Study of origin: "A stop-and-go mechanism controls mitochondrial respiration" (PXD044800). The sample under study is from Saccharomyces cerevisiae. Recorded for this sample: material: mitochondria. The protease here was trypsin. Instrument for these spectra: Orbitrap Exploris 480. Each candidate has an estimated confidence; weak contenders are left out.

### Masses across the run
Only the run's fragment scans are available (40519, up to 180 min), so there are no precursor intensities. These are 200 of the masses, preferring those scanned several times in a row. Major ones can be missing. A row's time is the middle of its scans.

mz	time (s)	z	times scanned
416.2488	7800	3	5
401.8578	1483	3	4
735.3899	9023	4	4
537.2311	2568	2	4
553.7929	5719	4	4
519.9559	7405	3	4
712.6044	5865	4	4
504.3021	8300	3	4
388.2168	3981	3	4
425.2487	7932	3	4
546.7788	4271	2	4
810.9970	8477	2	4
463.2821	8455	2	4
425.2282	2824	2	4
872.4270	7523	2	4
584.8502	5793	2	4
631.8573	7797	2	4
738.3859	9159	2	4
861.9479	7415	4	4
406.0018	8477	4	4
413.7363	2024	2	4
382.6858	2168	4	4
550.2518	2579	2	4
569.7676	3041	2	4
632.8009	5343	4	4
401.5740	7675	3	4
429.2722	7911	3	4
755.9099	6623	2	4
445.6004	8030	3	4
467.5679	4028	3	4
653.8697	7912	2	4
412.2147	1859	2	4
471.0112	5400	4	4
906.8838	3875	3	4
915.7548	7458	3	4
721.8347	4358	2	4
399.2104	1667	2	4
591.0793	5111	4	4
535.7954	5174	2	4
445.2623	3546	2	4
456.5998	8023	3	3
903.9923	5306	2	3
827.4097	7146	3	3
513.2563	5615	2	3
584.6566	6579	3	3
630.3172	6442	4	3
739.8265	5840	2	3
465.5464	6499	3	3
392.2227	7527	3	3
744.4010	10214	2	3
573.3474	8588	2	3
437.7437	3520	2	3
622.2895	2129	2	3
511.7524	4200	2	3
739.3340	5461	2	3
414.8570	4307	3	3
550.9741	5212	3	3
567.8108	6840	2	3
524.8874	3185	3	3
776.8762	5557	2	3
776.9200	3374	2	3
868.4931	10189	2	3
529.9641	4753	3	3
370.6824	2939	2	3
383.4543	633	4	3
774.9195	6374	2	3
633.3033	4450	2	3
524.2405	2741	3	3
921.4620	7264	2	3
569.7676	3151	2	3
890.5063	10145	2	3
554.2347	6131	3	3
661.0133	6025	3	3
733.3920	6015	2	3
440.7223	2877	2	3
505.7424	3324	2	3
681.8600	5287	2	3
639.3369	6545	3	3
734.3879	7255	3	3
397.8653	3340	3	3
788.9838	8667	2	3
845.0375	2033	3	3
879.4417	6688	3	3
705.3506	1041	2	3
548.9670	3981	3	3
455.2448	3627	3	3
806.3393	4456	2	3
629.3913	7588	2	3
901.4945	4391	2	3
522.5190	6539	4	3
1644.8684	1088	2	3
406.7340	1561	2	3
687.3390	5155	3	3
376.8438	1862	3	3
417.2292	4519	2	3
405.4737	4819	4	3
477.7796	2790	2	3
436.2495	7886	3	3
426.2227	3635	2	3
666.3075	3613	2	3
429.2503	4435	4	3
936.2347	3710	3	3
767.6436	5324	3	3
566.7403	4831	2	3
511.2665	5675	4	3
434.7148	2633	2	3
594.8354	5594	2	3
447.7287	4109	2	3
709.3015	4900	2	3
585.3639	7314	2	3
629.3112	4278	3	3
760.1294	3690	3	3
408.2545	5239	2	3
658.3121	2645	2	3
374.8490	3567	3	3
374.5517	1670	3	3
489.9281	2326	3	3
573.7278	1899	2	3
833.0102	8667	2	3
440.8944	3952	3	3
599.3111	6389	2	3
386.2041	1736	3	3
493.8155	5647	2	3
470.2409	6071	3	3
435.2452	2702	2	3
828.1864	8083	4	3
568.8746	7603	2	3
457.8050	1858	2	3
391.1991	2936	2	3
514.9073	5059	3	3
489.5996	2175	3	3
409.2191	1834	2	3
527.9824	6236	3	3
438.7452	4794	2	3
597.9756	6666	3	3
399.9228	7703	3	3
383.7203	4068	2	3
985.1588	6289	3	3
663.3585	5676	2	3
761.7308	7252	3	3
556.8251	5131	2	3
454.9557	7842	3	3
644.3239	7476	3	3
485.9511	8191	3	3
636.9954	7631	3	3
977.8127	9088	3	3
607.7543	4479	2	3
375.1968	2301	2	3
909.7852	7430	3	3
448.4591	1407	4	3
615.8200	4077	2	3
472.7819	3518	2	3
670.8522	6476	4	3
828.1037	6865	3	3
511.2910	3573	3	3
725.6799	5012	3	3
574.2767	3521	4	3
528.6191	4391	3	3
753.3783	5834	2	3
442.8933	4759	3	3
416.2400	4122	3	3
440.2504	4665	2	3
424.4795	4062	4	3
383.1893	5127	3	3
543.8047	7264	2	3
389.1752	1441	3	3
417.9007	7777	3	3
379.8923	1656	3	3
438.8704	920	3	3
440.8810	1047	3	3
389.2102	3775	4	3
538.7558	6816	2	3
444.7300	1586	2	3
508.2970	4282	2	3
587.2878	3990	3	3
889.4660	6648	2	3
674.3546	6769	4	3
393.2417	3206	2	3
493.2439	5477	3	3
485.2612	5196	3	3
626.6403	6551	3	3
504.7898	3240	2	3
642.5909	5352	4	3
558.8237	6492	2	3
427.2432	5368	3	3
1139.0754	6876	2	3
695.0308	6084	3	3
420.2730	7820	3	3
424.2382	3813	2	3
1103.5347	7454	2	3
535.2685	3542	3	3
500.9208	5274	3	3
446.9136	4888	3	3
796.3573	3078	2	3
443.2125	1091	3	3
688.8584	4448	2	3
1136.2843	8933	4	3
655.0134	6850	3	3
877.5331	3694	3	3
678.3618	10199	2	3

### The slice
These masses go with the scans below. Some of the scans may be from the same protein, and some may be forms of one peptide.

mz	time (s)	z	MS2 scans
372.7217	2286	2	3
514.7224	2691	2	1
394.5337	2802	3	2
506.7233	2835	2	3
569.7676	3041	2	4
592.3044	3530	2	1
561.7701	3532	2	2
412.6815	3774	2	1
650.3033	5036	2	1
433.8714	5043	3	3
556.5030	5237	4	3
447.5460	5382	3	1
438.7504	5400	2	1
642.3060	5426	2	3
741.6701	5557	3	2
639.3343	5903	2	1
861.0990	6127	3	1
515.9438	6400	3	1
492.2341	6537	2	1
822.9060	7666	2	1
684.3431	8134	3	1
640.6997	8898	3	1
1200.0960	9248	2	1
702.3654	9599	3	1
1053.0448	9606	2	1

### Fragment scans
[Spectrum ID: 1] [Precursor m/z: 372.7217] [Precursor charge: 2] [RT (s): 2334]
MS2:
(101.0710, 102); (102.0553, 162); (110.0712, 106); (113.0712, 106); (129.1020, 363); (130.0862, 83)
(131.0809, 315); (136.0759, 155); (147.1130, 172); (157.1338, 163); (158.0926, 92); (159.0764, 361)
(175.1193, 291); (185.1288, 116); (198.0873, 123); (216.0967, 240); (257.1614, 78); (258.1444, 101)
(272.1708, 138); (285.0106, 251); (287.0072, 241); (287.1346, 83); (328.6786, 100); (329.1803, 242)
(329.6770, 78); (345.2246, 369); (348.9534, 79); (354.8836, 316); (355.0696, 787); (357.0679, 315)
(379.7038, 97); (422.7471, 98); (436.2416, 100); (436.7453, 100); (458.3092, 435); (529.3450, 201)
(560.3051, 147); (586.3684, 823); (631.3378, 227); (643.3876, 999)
Rank 1: TGGALAVR, probability 99%
From: Mitochondrial import inner membrane translocase subunit TIM17 (TIM17, P39515)
Peak identities:
y_1 175.1193
y_3 345.2246
y_4 458.3092
y_5 529.3450
y_6 586.3684
y_7 643.3876
b_2 159.0764
b_3 216.0967
b_4 287.1346
y_1-NH3 158.0926
y_2-NH3 257.1614
b_3-H2O 198.0873
a_2 131.0809
internal AL-CO 157.1338
internal AL 185.1288

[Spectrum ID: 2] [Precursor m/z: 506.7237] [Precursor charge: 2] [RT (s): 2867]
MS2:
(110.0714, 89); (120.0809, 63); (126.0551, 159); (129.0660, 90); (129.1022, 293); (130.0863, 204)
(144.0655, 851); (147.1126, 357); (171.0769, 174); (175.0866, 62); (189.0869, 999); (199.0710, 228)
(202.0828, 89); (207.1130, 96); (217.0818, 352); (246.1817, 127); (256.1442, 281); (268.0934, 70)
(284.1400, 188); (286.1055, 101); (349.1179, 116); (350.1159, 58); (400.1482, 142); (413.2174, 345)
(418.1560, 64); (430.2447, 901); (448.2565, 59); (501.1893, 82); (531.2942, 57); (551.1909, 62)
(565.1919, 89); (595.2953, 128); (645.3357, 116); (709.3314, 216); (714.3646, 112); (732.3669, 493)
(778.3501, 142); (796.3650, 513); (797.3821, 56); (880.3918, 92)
Rank 1: DTSNM(ox)W(ox)VK, probability 90%
From: Cytochrome c oxidase subunit 13, mitochondrial (COX13, P32799)
Peak identities:
y_1 147.1126
y_2 246.1817
y_3 448.2565
y_4 595.2953
y_5 709.3314
y_6 796.3650
b_2 217.0818
b_4 418.1560
b_5 565.1919
y_1-H2O 129.1022
y_1-NH3 130.0863
y_3-H2O 430.2447
y_4-CH4SO 531.2942
y_5-CH4SO 645.3357
y_6-CH4SO 732.3669
y_6-H2O 778.3501
y_7-NH3 880.3918
b_2-H2O 199.0710
b_3-H2O 286.1055
b_4-H2O 400.1482
a_2 189.0869
internal SN 202.0828
internal SNM(ox) 349.1179
internal M(ox)W(ox) 350.1159
internal SNM(ox)W(ox) 551.1909

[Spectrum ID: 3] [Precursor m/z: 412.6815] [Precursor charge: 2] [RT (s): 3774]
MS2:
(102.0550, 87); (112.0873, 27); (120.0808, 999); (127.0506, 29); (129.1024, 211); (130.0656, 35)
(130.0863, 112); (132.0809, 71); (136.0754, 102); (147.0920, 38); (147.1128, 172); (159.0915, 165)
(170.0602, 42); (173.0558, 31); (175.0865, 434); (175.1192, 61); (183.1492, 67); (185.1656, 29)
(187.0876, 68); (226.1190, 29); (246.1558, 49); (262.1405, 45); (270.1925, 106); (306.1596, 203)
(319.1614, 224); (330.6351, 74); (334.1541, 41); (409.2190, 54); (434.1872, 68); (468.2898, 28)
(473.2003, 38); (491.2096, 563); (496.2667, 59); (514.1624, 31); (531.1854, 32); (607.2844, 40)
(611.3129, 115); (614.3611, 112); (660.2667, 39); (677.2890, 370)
Rank 1: FWGDGDK, probability 99%
From: Cytochrome c oxidase subunit 13, mitochondrial (COX13, P32799)
Peak identities:
y_1 147.1128
y_2 262.1405
y_3 319.1614
y_4 434.1872
y_5 491.2096
y_6 677.2890
b_2 334.1541
y_1-H2O 129.1024
y_1-NH3 130.0863
y_5-H2O 473.2003
y_6-NH3 660.2667
y_6-NH3(2+) 330.6351
a_2 306.1596
internal GD 173.0558
imm(F) 120.0808
imm(W) 159.0915

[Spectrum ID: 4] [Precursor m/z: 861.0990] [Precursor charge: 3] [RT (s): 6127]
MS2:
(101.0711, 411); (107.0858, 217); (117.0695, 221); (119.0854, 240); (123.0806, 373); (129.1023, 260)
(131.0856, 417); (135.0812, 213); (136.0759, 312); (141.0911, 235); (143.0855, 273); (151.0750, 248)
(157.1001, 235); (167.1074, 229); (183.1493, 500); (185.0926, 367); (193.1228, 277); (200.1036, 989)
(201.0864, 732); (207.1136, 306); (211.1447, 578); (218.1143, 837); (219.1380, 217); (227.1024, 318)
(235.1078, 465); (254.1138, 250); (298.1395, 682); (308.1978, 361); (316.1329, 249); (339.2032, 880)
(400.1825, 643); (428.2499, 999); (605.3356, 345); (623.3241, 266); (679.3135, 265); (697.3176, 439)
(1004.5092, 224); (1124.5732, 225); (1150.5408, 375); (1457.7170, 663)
Rank 1: YAAW(ox)QAKPM(ox)APPLPEAPSSQPLQA, probability 35%
From: Mitochondrial import inner membrane translocase subunit TIM17 (TIM17, P39515), if the peptide is right
Peak identities:
y_2 218.1143
y_4 428.2499
y_11 1124.5732
b_2 235.1078
b_10 1150.5408
b_13 1457.7170
y_2-H2O 200.1036
y_2-NH3 201.0864
a_2 207.1136
internal PEA 298.1395
internal PPL 308.1978
internal PM(ox)A 316.1329
internal QPL 339.2032
internal PSSQ 400.1825
internal PM(ox)APPL 623.3241
imm(Q) 101.0711
imm(Y) 136.0759

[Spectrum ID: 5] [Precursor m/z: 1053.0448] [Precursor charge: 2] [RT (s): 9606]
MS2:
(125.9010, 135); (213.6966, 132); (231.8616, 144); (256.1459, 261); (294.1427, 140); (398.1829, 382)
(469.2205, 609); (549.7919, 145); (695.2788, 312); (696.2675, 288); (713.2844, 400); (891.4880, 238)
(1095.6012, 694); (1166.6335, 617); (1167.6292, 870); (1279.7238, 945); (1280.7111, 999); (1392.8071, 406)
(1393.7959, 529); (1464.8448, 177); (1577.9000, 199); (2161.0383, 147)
Rank 1: EDPWNAIIAGFFTGGALAVR, probability 90%
From: Mitochondrial import inner membrane translocase subunit TIM17 (TIM17, P39515)
Peak identities:
y_11 1095.6012
y_12 1166.6335
y_13 1279.7238
y_14 1392.8071
y_16 1577.9000
b_6 713.2844
b_6-H2O 695.2788
b_6-NH3 696.2675
internal PWN 398.1829
internal PWNA 469.2205
y_12 isotope 1167.6292

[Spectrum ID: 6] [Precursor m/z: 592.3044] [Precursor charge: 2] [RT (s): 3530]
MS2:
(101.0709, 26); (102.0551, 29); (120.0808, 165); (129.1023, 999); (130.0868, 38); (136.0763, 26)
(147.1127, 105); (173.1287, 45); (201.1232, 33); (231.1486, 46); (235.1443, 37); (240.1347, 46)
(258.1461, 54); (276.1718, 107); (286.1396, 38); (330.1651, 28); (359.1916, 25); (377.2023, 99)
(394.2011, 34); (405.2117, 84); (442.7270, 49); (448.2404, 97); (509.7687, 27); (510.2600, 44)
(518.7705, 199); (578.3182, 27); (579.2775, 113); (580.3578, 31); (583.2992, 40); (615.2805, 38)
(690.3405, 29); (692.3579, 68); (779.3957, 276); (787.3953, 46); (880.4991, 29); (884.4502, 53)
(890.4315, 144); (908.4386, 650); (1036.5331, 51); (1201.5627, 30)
Rank 1: FKESLMATEK, probability 99%
From: Cytochrome c oxidase subunit 13, mitochondrial (COX13, P32799)
Peak identities:
y_1 147.1127
y_3 377.2023
y_4 448.2404
y_5 579.2775
y_6 692.3579
y_7 779.3957
y_9 1036.5331
y_9(2+) 518.7705
b_2 276.1718
b_3 405.2117
y_1-H2O 129.1023
y_1-NH3 130.0868
y_2-H2O 258.1461
y_3-H2O 359.1916
y_9-H2O(2+) 509.7687
y_9-NH3(2+) 510.2600
parent-H2O(2+) 583.2992
internal SL-CO 173.1287
internal SL 201.1232
internal ESL 330.1651
imm(E) 102.0551
imm(F) 120.0808

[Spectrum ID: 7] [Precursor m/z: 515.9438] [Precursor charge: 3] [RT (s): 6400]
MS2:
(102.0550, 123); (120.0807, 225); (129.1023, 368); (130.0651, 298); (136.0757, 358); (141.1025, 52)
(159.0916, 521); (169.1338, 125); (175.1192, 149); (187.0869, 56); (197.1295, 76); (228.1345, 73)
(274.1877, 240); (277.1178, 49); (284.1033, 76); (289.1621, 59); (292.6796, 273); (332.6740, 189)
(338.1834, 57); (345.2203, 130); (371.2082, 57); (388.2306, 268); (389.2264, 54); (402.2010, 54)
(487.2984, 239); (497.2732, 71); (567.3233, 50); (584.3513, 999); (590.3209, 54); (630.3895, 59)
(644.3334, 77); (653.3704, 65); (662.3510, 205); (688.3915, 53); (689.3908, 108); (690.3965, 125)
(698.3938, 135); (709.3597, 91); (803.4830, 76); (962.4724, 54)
Rank 1: GDKTLFWNPVVNR, probability 99%
From: Cytochrome c oxidase subunit 13, mitochondrial (COX13, P32799)
Peak identities:
y_1 175.1192
y_2 289.1621
y_3 388.2306
y_4 487.2984
y_5 584.3513
y_5(2+) 292.6796
y_6 698.3938
b_4 402.2010
b_6 662.3510
b_8 962.4724
y_3-NH3 371.2082
y_5-NH3 567.3233
b_5-H2O 497.2732
internal PV-CO 169.1338
internal PV 197.1295
imm(F) 120.0807
imm(W) 159.0916

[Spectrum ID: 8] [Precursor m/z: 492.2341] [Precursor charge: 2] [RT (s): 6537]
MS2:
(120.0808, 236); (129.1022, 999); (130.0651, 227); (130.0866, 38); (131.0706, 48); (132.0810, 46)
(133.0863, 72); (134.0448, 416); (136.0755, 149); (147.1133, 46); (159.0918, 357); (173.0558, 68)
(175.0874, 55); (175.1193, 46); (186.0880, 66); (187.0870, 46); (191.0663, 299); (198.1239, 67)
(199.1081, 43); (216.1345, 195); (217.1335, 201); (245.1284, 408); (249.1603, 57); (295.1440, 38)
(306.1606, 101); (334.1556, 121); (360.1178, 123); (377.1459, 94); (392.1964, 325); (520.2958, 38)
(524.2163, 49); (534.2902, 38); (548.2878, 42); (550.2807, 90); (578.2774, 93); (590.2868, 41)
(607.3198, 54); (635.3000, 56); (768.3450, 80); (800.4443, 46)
Rank 1: SKPFFWGD, probability 99%
From: Cytochrome c oxidase subunit 13, mitochondrial (COX13, P32799)
Peak identities:
y_1 134.0448
y_2 191.0663
y_3 377.1459
y_4 524.2163
b_2 216.1345
b_5 607.3198
y_2-H2O 173.0558
b_2-H2O 198.1239
b_2-NH3 199.1081
internal PFF 392.1964
internal KPFF 520.2958
internal PFFW 578.2774
internal PFFWG 635.3000
imm(F) 120.0808
imm(W) 159.0918

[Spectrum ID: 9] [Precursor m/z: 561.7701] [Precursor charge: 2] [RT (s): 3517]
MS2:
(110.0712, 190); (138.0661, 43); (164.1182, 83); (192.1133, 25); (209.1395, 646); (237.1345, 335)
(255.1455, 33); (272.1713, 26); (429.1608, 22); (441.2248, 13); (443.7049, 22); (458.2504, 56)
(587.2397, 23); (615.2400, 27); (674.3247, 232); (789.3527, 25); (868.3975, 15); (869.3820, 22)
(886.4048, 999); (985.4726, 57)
Rank 1: HVPDSEWPR, probability 99%
From: Cytochrome c oxidase subunit 13, mitochondrial (COX13, P32799)
Peak identities:
y_2 272.1713
y_3 458.2504
y_5 674.3247
y_6 789.3527
y_7 886.4048
y_7(2+) 443.7049
y_8 985.4726
b_2 237.1345
y_2-NH3 255.1455
y_3-NH3 441.2248
y_7-H2O 868.3975
y_7-NH3 869.3820
a_2 209.1395
internal PDSE 429.1608
internal PDSEW 615.2400
imm(H) 110.0712

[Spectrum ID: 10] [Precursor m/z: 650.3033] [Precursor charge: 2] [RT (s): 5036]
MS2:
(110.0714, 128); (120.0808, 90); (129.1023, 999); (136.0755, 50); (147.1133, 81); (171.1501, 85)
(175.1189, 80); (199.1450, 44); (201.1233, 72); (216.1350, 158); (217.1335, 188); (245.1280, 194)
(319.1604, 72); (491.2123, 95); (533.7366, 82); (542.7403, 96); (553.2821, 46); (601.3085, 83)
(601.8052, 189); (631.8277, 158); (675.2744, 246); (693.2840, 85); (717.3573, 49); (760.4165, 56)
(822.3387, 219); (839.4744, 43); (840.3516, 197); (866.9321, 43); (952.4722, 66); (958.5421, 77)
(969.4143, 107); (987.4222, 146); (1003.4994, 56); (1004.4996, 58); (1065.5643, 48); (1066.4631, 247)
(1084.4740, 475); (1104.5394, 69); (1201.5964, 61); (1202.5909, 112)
Relative to scan 8, this peptide measures about 316.14 Da heavier. Recurring here: that scan's b_2. Shifted by that mass: that scan's y_3 to 693.2840 (y_6 here), y_4 to 840.3516 (y_7 here).
Rank 1: SKPFFW(ox)GDGDK, probability 90%
From: Cytochrome c oxidase subunit 13, mitochondrial (COX13, P32799)
Peak identities:
y_1 147.1133
y_3 319.1604
y_5 491.2123
y_6 693.2840
y_7 840.3516
y_8 987.4222
y_9 1084.4740
y_9(2+) 542.7403
b_2 216.1350
y_1-H2O 129.1023
y_6-H2O 675.2744
y_7-H2O 822.3387
y_8-H2O 969.4143
y_9-H2O 1066.4631
y_9-H2O(2+) 533.7366
internal PF-CO 217.1335
internal PF 245.1280
imm(F) 120.0808

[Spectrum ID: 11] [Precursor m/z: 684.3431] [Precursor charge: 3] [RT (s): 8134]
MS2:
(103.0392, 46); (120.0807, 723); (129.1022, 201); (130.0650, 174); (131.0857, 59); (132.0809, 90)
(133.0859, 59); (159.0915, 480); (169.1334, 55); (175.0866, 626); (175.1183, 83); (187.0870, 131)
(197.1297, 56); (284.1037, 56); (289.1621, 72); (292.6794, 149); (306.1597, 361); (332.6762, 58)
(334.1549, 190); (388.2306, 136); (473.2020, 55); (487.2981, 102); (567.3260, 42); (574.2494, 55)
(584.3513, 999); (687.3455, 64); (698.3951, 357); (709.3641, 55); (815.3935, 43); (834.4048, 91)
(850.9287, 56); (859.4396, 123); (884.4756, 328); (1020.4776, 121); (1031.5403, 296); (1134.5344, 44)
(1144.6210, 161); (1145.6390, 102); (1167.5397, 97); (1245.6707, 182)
Compared with scan 7, the neutral mass is about 505.20 Da heavier. Shared peaks include scan 7's y_1, y_2, y_3, y_4, y_5, y_5(2+) and y_6. Moved by the same mass: scan 7's b_6 to 1167.5397 (b_10 here).
Rank 1: FWGDGDKTLFWNPVVNR, probability 99%
From: Cytochrome c oxidase subunit 13, mitochondrial (COX13, P32799)
Peak identities:
y_1 175.1183
y_2 289.1621
y_3 388.2306
y_4 487.2981
y_5 584.3513
y_5(2+) 292.6794
y_6 698.3951
y_7 884.4756
y_8 1031.5403
y_9 1144.6210
y_10 1245.6707
y_15(2+) 859.4396
b_2 334.1549
b_9 1020.4776
b_10 1167.5397
y_5-NH3 567.3260
y_15-NH3(2+) 850.9287
a_2 306.1597
internal PV-CO 169.1334
internal PV 197.1297
imm(F) 120.0807
imm(W) 159.0915

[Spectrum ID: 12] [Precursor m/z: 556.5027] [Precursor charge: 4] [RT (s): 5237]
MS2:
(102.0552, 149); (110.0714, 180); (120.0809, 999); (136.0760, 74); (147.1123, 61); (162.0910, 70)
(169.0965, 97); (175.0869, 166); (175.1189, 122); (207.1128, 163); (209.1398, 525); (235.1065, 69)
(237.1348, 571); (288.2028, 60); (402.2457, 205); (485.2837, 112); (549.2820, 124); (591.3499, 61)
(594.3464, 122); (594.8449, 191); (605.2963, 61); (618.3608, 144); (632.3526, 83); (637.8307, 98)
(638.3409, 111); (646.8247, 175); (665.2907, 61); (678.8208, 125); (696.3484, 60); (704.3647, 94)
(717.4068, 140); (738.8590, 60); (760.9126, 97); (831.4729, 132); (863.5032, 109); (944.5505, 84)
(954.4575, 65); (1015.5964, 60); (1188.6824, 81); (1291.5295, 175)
Rank 1: HVPDSEW(ox)PRDYEFM(ox)NIR, probability 75%
From: Cytochrome c oxidase subunit 13, mitochondrial (COX13, P32799), if the peptide is right
Peak identities:
y_1 175.1189
y_2 288.2028
y_3 402.2457
y_4 549.2820
y_5 696.3484
y_10(2+) 678.8208
b_2 237.1348
b_6 665.2907
y_4-CH4SO 485.2837
y_5-CH4SO 632.3526
y_10-CH4SO(2+) 646.8247
a_2 209.1398
imm(E) 102.0552
imm(H) 110.0714
imm(F) 120.0809
imm(Y) 136.0760

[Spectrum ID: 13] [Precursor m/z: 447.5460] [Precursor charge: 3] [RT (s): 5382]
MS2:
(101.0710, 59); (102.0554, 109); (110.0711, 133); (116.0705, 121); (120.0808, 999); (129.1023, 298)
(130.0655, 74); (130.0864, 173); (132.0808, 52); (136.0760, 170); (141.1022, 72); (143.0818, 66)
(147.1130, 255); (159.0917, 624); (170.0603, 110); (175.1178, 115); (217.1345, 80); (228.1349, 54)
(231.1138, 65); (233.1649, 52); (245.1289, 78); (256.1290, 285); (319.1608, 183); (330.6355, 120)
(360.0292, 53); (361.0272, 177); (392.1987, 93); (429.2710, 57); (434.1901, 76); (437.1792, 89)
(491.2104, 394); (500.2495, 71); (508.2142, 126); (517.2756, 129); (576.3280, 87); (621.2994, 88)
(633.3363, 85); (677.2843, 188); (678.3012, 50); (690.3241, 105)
Rank 1: SK(cam)PFFWGDGDK, probability 45% or (cam)-SKPFFWGDGDK, probability 25%
These differ only in where the modification sits.
From: Cytochrome c oxidase subunit 13, mitochondrial (COX13, P32799), if the peptide is right
Peak identities (top candidate):
y_1 147.1130
y_3 319.1608
y_4 434.1901
y_5 491.2104
y_6 677.2843
b_4 517.2756
y_1-H2O 129.1023
y_1-NH3 130.0864
y_6-NH3(2+) 330.6355
b_2-NH3 256.1290
b_4-NH3 500.2495
internal PF-CO 217.1345
internal PF 245.1289
internal PFF 392.1987
imm(F) 120.0808
imm(W) 159.0917

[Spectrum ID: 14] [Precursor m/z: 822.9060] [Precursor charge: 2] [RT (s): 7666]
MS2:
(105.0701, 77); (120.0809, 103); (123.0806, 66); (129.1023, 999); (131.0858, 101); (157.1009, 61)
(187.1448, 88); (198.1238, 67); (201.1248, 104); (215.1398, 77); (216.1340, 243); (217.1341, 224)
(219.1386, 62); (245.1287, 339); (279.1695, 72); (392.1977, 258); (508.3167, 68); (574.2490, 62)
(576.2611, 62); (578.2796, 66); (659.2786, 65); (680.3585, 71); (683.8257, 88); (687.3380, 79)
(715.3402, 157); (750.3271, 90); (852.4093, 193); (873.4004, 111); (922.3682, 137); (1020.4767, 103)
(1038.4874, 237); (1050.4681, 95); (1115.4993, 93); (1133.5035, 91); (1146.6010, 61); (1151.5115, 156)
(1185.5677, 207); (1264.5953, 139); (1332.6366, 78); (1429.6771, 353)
Compared with scan 8, the neutral mass is about 661.34 Da heavier. Shared peaks include that scan's b_2. Shifted by that mass: that scan's y_2 to 852.4093 (y_8 here), y_3 to 1038.4874 (y_9 here), y_4 to 1185.5677 (y_10 here).
Rank 1: SKPFFWGDGDKTLF, probability 99%
From: Cytochrome c oxidase subunit 13, mitochondrial (COX13, P32799)
Peak identities:
y_2 279.1695
y_4 508.3167
y_6 680.3585
y_8 852.4093
y_9 1038.4874
y_10 1185.5677
y_11 1332.6366
y_12 1429.6771
y_12(2+) 715.3402
b_2 216.1340
b_12(2+) 683.8257
y_9-H2O 1020.4767
b_2-H2O 198.1238
internal PFF 392.1977
internal PFFW 578.2796
internal PFFWGD 750.3271
imm(F) 120.0809

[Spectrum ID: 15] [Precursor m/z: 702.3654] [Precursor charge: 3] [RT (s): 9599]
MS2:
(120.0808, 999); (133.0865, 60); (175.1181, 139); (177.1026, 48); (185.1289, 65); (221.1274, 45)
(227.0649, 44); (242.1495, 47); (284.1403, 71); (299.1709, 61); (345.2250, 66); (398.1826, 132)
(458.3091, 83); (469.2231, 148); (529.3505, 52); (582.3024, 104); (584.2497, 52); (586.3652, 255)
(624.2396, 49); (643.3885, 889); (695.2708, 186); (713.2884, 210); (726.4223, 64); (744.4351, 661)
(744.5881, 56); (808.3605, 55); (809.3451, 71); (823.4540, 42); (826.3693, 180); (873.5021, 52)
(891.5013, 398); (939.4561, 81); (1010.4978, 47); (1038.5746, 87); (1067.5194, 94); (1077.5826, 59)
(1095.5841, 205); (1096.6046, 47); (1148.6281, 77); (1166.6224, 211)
Same neutral mass as scan 5, in a different charge state and at about the same time. Recurring here: scan 5's b_6, y_11 and y_12.
Rank 1: EDPWNAIIAGFFTGGALAVR, probability 99%
From: Mitochondrial import inner membrane translocase subunit TIM17 (TIM17, P39515)
Peak identities:
y_1 175.1181
y_3 345.2250
y_4 458.3091
y_5 529.3505
y_6 586.3652
y_7 643.3885
y_8 744.4351
y_9 891.5013
y_10 1038.5746
y_11 1095.5841
y_12 1166.6224
b_6 713.2884
b_7 826.3693
b_8 939.4561
b_9 1010.4978
b_10 1067.5194
y_8-H2O 726.4223
y_9-H2O 873.5021
y_11-H2O 1077.5826
y_12-H2O 1148.6281
b_2-H2O 227.0649
b_5-H2O 624.2396
b_6-H2O 695.2708
b_7-H2O 808.3605
b_7-NH3 809.3451
internal AI 185.1289
internal IAG 242.1495
internal PW 284.1403
internal NAI 299.1709
internal PWN 398.1826
internal PWNAI 582.3024
imm(F) 120.0808

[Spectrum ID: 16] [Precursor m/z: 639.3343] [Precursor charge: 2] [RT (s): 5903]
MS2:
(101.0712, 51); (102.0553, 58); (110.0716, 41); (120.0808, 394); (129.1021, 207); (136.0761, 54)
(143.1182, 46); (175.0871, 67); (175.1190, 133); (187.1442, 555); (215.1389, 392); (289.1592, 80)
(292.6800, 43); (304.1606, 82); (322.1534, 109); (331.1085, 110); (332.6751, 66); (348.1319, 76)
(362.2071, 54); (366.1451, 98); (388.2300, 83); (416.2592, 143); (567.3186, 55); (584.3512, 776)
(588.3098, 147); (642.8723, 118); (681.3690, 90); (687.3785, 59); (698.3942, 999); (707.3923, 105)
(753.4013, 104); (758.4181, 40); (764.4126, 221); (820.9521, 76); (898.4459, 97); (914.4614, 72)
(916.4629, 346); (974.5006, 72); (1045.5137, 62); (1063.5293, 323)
Against scan 7, the neutral mass is about 268.16 Da lighter. The peaks in common include that scan's y_1, y_2, y_3, y_5, y_5(2+) and y_6.
Rank 1: TLFW(diox)NPVVNR, probability 90%
From: Cytochrome c oxidase subunit 13, mitochondrial (COX13, P32799)
Peak identities:
y_1 175.1190
y_2 289.1592
y_3 388.2300
y_5 584.3512
y_5(2+) 292.6800
y_6 698.3942
y_7 916.4629
y_8 1063.5293
b_2 215.1389
b_3 362.2071
y_5-NH3 567.3186
y_6-NH3 681.3690
a_2 187.1442
internal FW(diox) 366.1451
imm(F) 120.0808

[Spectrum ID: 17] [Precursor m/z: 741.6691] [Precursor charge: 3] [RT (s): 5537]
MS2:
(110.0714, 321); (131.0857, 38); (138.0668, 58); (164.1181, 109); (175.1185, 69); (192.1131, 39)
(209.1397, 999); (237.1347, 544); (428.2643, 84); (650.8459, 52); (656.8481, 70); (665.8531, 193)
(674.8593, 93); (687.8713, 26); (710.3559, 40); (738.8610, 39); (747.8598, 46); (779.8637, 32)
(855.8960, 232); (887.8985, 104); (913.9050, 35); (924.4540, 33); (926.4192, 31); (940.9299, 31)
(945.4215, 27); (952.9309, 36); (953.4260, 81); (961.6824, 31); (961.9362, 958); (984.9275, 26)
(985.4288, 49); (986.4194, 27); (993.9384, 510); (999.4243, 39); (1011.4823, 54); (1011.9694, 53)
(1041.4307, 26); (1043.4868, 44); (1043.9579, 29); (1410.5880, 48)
Rank 1: HVPDSEW(ox)PRDYEFM(ox)NIR, probability 30%
From: Cytochrome c oxidase subunit 13, mitochondrial (COX13, P32799), if the peptide is right
Peak identities:
y_1 175.1185
y_11(2+) 779.8637
y_13(2+) 887.8985
y_14(2+) 945.4215
y_15(2+) 993.9384
y_16(2+) 1043.4868
b_2 237.1347
y_7-CH4SO 924.4540
y_11-CH4SO(2+) 747.8598
y_13-CH4SO(2+) 855.8960
y_15-CH4SO(2+) 961.9362
y_15-H2O(2+) 984.9275
y_15-NH3(2+) 985.4288
a_2 209.1397
imm(H) 110.0714

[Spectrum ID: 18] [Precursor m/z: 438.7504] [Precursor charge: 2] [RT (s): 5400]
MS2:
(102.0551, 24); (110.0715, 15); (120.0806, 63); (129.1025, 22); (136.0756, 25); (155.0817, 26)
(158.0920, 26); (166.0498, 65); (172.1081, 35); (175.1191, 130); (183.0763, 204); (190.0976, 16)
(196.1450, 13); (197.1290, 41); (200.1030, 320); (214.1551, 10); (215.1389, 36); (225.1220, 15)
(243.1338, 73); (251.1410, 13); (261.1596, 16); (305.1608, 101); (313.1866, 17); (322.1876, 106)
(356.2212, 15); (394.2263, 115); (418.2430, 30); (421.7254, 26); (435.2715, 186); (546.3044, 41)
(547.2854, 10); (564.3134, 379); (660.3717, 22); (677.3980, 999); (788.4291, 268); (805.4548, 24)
Rank 1: AQLEIFR, probability 99%
From: Protein PET100, mitochondrial (PET100, P38958)
Peak identities:
y_1 175.1191
y_2 322.1876
y_3 435.2715
y_4 564.3134
y_5 677.3980
y_6 805.4548
b_2 200.1030
b_3 313.1866
y_1-NH3 158.0920
y_2-NH3 305.1608
y_3-NH3 418.2430
y_4-H2O 546.3044
y_4-NH3 547.2854
y_5-NH3 660.3717
y_6-NH3 788.4291
y_6-H2O(2+) 394.2263
b_2-NH3 183.0763
a_2 172.1081
internal LE-CO 215.1389
internal LE-H2O 225.1220
internal LE 243.1338
internal IF 261.1596
imm(E) 102.0551
imm(F) 120.0806

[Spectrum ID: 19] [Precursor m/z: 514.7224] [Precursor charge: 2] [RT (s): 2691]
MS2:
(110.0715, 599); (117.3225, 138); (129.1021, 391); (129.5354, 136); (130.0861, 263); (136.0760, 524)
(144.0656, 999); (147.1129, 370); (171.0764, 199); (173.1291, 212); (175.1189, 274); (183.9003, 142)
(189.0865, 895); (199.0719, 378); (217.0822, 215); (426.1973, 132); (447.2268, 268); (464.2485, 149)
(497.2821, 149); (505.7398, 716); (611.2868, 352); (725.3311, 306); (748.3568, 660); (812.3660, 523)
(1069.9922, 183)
Compared with scan 2, the neutral mass is about 16.00 Da heavier. The peaks in common include that scan's b_2 and y_1. Moved by the same mass: that scan's y_3 to 464.2485, y_4 to 611.2868, y_5 to 725.3311, y_6 to 812.3660.
Rank 1: DTSNM(ox)W(diox)VK, probability 90%
From: Cytochrome c oxidase subunit 13, mitochondrial (COX13, P32799)
Peak identities:
y_1 147.1129
y_3 464.2485
y_4 611.2868
y_5 725.3311
y_6 812.3660
b_2 217.0822
y_1-H2O 129.1021
y_1-NH3 130.0861
y_3-NH3 447.2268
b_2-H2O 199.0719
a_2 189.0865

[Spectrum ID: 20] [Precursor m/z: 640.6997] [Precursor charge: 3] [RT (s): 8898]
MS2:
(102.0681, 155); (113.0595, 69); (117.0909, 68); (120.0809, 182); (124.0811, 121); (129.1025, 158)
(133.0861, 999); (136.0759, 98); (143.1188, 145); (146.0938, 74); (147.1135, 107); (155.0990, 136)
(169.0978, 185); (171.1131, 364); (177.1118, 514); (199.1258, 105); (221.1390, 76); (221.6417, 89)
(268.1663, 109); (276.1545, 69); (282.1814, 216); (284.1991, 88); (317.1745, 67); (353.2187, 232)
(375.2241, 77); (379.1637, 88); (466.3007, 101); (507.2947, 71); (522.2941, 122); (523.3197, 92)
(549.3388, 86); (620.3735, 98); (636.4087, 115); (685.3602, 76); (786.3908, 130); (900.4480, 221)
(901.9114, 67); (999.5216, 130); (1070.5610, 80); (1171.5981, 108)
Rank 1: VALPAIALTAVNTYFVEK, probability 99%
From: Cytochrome c oxidase subunit 13, mitochondrial (COX13, P32799)
Peak identities:
y_1 147.1135
y_2 276.1545
y_3 375.2241
y_4 522.2941
y_5 685.3602
y_6 786.3908
y_7 900.4480
y_8 999.5216
y_9 1070.5610
y_10 1171.5981
b_2 171.1131
b_3 284.1991
b_7 636.4087
y_1-H2O 129.1025
a_2 143.1188
internal ALP 282.1814
internal ALPA 353.2187
internal NTY 379.1637
internal PAIAL 466.3007
imm(F) 120.0809
imm(Y) 136.0759

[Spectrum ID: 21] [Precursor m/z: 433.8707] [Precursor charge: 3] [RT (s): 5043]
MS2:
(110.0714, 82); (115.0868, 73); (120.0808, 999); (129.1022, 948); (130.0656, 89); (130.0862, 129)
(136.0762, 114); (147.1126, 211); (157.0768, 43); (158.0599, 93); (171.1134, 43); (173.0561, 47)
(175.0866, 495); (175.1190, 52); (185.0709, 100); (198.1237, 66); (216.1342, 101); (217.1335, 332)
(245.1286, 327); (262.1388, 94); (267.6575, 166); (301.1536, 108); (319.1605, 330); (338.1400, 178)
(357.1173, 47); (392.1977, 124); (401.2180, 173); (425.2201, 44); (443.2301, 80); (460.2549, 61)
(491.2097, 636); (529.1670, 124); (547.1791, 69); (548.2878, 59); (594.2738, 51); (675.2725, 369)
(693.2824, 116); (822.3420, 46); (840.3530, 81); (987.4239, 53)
Same neutral mass as scan 10, in a different charge state and at about the same time. Recurring here: scan 10's b_2, y_1, y_3, y_5, y_6, y_7 and y_8.
Rank 1: SKPFFW(ox)GDGDK, probability 90%
From: Cytochrome c oxidase subunit 13, mitochondrial (COX13, P32799)
Peak identities:
y_1 147.1126
y_2 262.1388
y_3 319.1605
y_5 491.2097
y_6 693.2824
y_7 840.3530
y_8 987.4239
b_2 216.1342
b_4 460.2549
y_1-H2O 129.1022
y_1-NH3 130.0862
y_3-H2O 301.1536
y_6-H2O 675.2725
y_6-H2O(2+) 338.1400
y_7-H2O 822.3420
b_2-H2O 198.1237
b_4-NH3 443.2301
internal GD 173.0561
internal PF-CO 217.1335
internal PF 245.1286
internal PFF 392.1977
internal PFFW(ox) 594.2738
imm(F) 120.0808

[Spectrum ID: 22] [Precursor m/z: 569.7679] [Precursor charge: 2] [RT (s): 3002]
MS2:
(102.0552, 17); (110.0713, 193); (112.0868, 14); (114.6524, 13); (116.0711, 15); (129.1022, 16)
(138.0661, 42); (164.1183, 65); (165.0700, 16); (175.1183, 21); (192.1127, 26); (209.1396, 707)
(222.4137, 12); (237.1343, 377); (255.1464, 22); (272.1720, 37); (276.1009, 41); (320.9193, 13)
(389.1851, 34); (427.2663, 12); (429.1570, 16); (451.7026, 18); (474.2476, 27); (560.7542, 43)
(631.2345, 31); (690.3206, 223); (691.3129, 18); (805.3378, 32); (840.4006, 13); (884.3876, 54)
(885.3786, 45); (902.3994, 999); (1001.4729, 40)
Relative to scan 9, the neutral mass is about 16.00 Da heavier. Recurring here: scan 9's b_2 and y_2. Moved by the same mass, divided by the ion's charge: scan 9's y_3 to 474.2476, y_5 to 690.3206, y_6 to 805.3378, y_7 to 902.3994, y_7(2+) to 451.7026.
Rank 1: HVPDSEW(ox)PR, probability 75%
From: Cytochrome c oxidase subunit 13, mitochondrial (COX13, P32799), if the peptide is right
Peak identities:
y_1 175.1183
y_2 272.1720
y_3 474.2476
y_5 690.3206
y_6 805.3378
y_7 902.3994
y_7(2+) 451.7026
y_8 1001.4729
b_2 237.1343
y_2-NH3 255.1464
y_7-H2O 884.3876
y_7-NH3 885.3786
a_2 209.1396
parent-H2O(2+) 560.7542
internal PDSEW(ox) 631.2345
imm(E) 102.0552
imm(H) 110.0713
imm(R-NH3) 112.0868

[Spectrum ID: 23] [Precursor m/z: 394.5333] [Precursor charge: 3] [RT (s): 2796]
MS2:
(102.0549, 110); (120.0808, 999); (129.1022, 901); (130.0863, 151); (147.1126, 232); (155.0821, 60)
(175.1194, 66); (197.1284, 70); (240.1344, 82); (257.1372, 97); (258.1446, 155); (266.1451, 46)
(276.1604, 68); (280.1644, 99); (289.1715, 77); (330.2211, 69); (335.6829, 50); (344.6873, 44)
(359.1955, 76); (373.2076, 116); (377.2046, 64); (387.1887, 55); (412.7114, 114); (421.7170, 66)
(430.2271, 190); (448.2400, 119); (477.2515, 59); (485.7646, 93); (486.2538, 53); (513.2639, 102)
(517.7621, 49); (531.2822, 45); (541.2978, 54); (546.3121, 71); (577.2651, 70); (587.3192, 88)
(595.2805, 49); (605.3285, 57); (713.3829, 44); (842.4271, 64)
Rank 1: no confident match

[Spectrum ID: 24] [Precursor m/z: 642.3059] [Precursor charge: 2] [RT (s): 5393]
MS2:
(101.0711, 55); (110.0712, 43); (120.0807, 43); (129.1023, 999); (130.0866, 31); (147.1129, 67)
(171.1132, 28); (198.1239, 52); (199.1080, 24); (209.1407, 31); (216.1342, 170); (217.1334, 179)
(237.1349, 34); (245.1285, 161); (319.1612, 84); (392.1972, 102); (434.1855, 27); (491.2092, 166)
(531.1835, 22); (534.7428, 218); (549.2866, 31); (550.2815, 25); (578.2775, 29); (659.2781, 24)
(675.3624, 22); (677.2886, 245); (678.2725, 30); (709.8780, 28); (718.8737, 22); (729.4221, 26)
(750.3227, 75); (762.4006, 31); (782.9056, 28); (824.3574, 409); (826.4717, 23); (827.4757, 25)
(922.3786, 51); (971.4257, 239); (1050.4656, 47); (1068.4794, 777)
Relative to scan 21, this peptide measures about 15.99 Da lighter. Recurring here: that scan's b_2, y_1, y_3 and y_5. Moved by the same mass: scan 21's y_6 to 677.2886, y_7 to 824.3574, y_8 to 971.4257.
Rank 1: SKPFFWGDGDK, probability 99%
From: Cytochrome c oxidase subunit 13, mitochondrial (COX13, P32799)
Peak identities:
y_1 147.1129
y_3 319.1612
y_4 434.1855
y_5 491.2092
y_6 677.2886
y_7 824.3574
y_8 971.4257
y_9 1068.4794
y_9(2+) 534.7428
b_2 216.1342
y_1-H2O 129.1023
y_1-NH3 130.0866
y_6-H2O 659.2781
y_9-H2O 1050.4656
b_2-H2O 198.1239
b_2-NH3 199.1080
internal PF-CO 217.1334
internal PF 245.1285
internal PFF 392.1972
internal PFFW 578.2775
internal PFFWGD 750.3227
imm(F) 120.0807

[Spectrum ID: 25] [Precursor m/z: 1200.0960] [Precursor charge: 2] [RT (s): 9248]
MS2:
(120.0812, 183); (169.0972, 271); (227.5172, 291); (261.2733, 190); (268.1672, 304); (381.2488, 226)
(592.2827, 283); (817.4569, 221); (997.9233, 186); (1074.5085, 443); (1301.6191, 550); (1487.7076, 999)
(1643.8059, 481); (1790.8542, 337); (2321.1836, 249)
Rank 1: APVLGGNFGVWGGLFSTFDC(cam)AVK, probability 90%
From: Mitochondrial import inner membrane translocase subunit TIM17 (TIM17, P39515)
Peak identities:
y_5 592.2827
y_9 1074.5085
y_12 1301.6191
y_13 1487.7076
y_15 1643.8059
y_16 1790.8542
b_2 169.0972
b_3 268.1672
b_4 381.2488
imm(F) 120.0812

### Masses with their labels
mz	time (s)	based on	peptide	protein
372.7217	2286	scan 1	TGGALAVR	TIM17
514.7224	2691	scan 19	DTSNM(ox)W(diox)VK	COX13
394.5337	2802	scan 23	unknown	-
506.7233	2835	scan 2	DTSNM(ox)W(ox)VK	COX13
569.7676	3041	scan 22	HVPDSEW(ox)PR (uncertain)	COX13, if the peptide is right
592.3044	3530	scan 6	FKESLMATEK	COX13
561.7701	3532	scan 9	HVPDSEWPR	COX13
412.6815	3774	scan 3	FWGDGDK	COX13
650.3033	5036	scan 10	SKPFFW(ox)GDGDK	COX13
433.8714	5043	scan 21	SKPFFW(ox)GDGDK	COX13
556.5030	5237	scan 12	HVPDSEW(ox)PRDYEFM(ox)NIR (uncertain)	COX13, if the peptide is right
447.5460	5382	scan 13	SK(cam)PFFWGDGDK (only a guess)	COX13, if the peptide is right
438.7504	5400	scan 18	AQLEIFR	PET100
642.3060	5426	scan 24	SKPFFWGDGDK	COX13
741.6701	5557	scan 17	HVPDSEW(ox)PRDYEFM(ox)NIR (only a guess)	COX13, if the peptide is right
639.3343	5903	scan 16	TLFW(diox)NPVVNR	COX13
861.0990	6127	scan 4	YAAW(ox)QAKPM(ox)APPLPEAPSSQPLQA (only a guess)	TIM17, if the peptide is right
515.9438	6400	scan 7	GDKTLFWNPVVNR	COX13
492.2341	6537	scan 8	SKPFFWGD	COX13
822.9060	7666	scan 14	SKPFFWGDGDKTLF	COX13
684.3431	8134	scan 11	FWGDGDKTLFWNPVVNR	COX13
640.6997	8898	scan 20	VALPAIALTAVNTYFVEK	COX13
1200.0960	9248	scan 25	APVLGGNFGVWGGLFSTFDC(cam)AVK	TIM17
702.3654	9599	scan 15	EDPWNAIIAGFFTGGALAVR	TIM17
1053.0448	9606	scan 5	EDPWNAIIAGFFTGGALAVR	TIM17

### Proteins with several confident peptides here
- Scans 1, 5, 15 and 25: 3 peptides of Mitochondrial import inner membrane translocase subunit TIM17 (TIM17, P39515). These scans cover residues 58-80 and 86-105 of its 158 residues. Scan 4 may belong here too.
- Scans 2, 3, 6, 7, 8, 9, 10, 11, 14, 16, 19, 20, 21 and 24: 11 peptides of Cytochrome c oxidase subunit 13, mitochondrial (COX13, P32799). These scans cover residues 33-42, 46-53, 58-75, 86-94 and 103-123 of its 129 residues. Scans 12, 13, 17 and 22 may belong here too.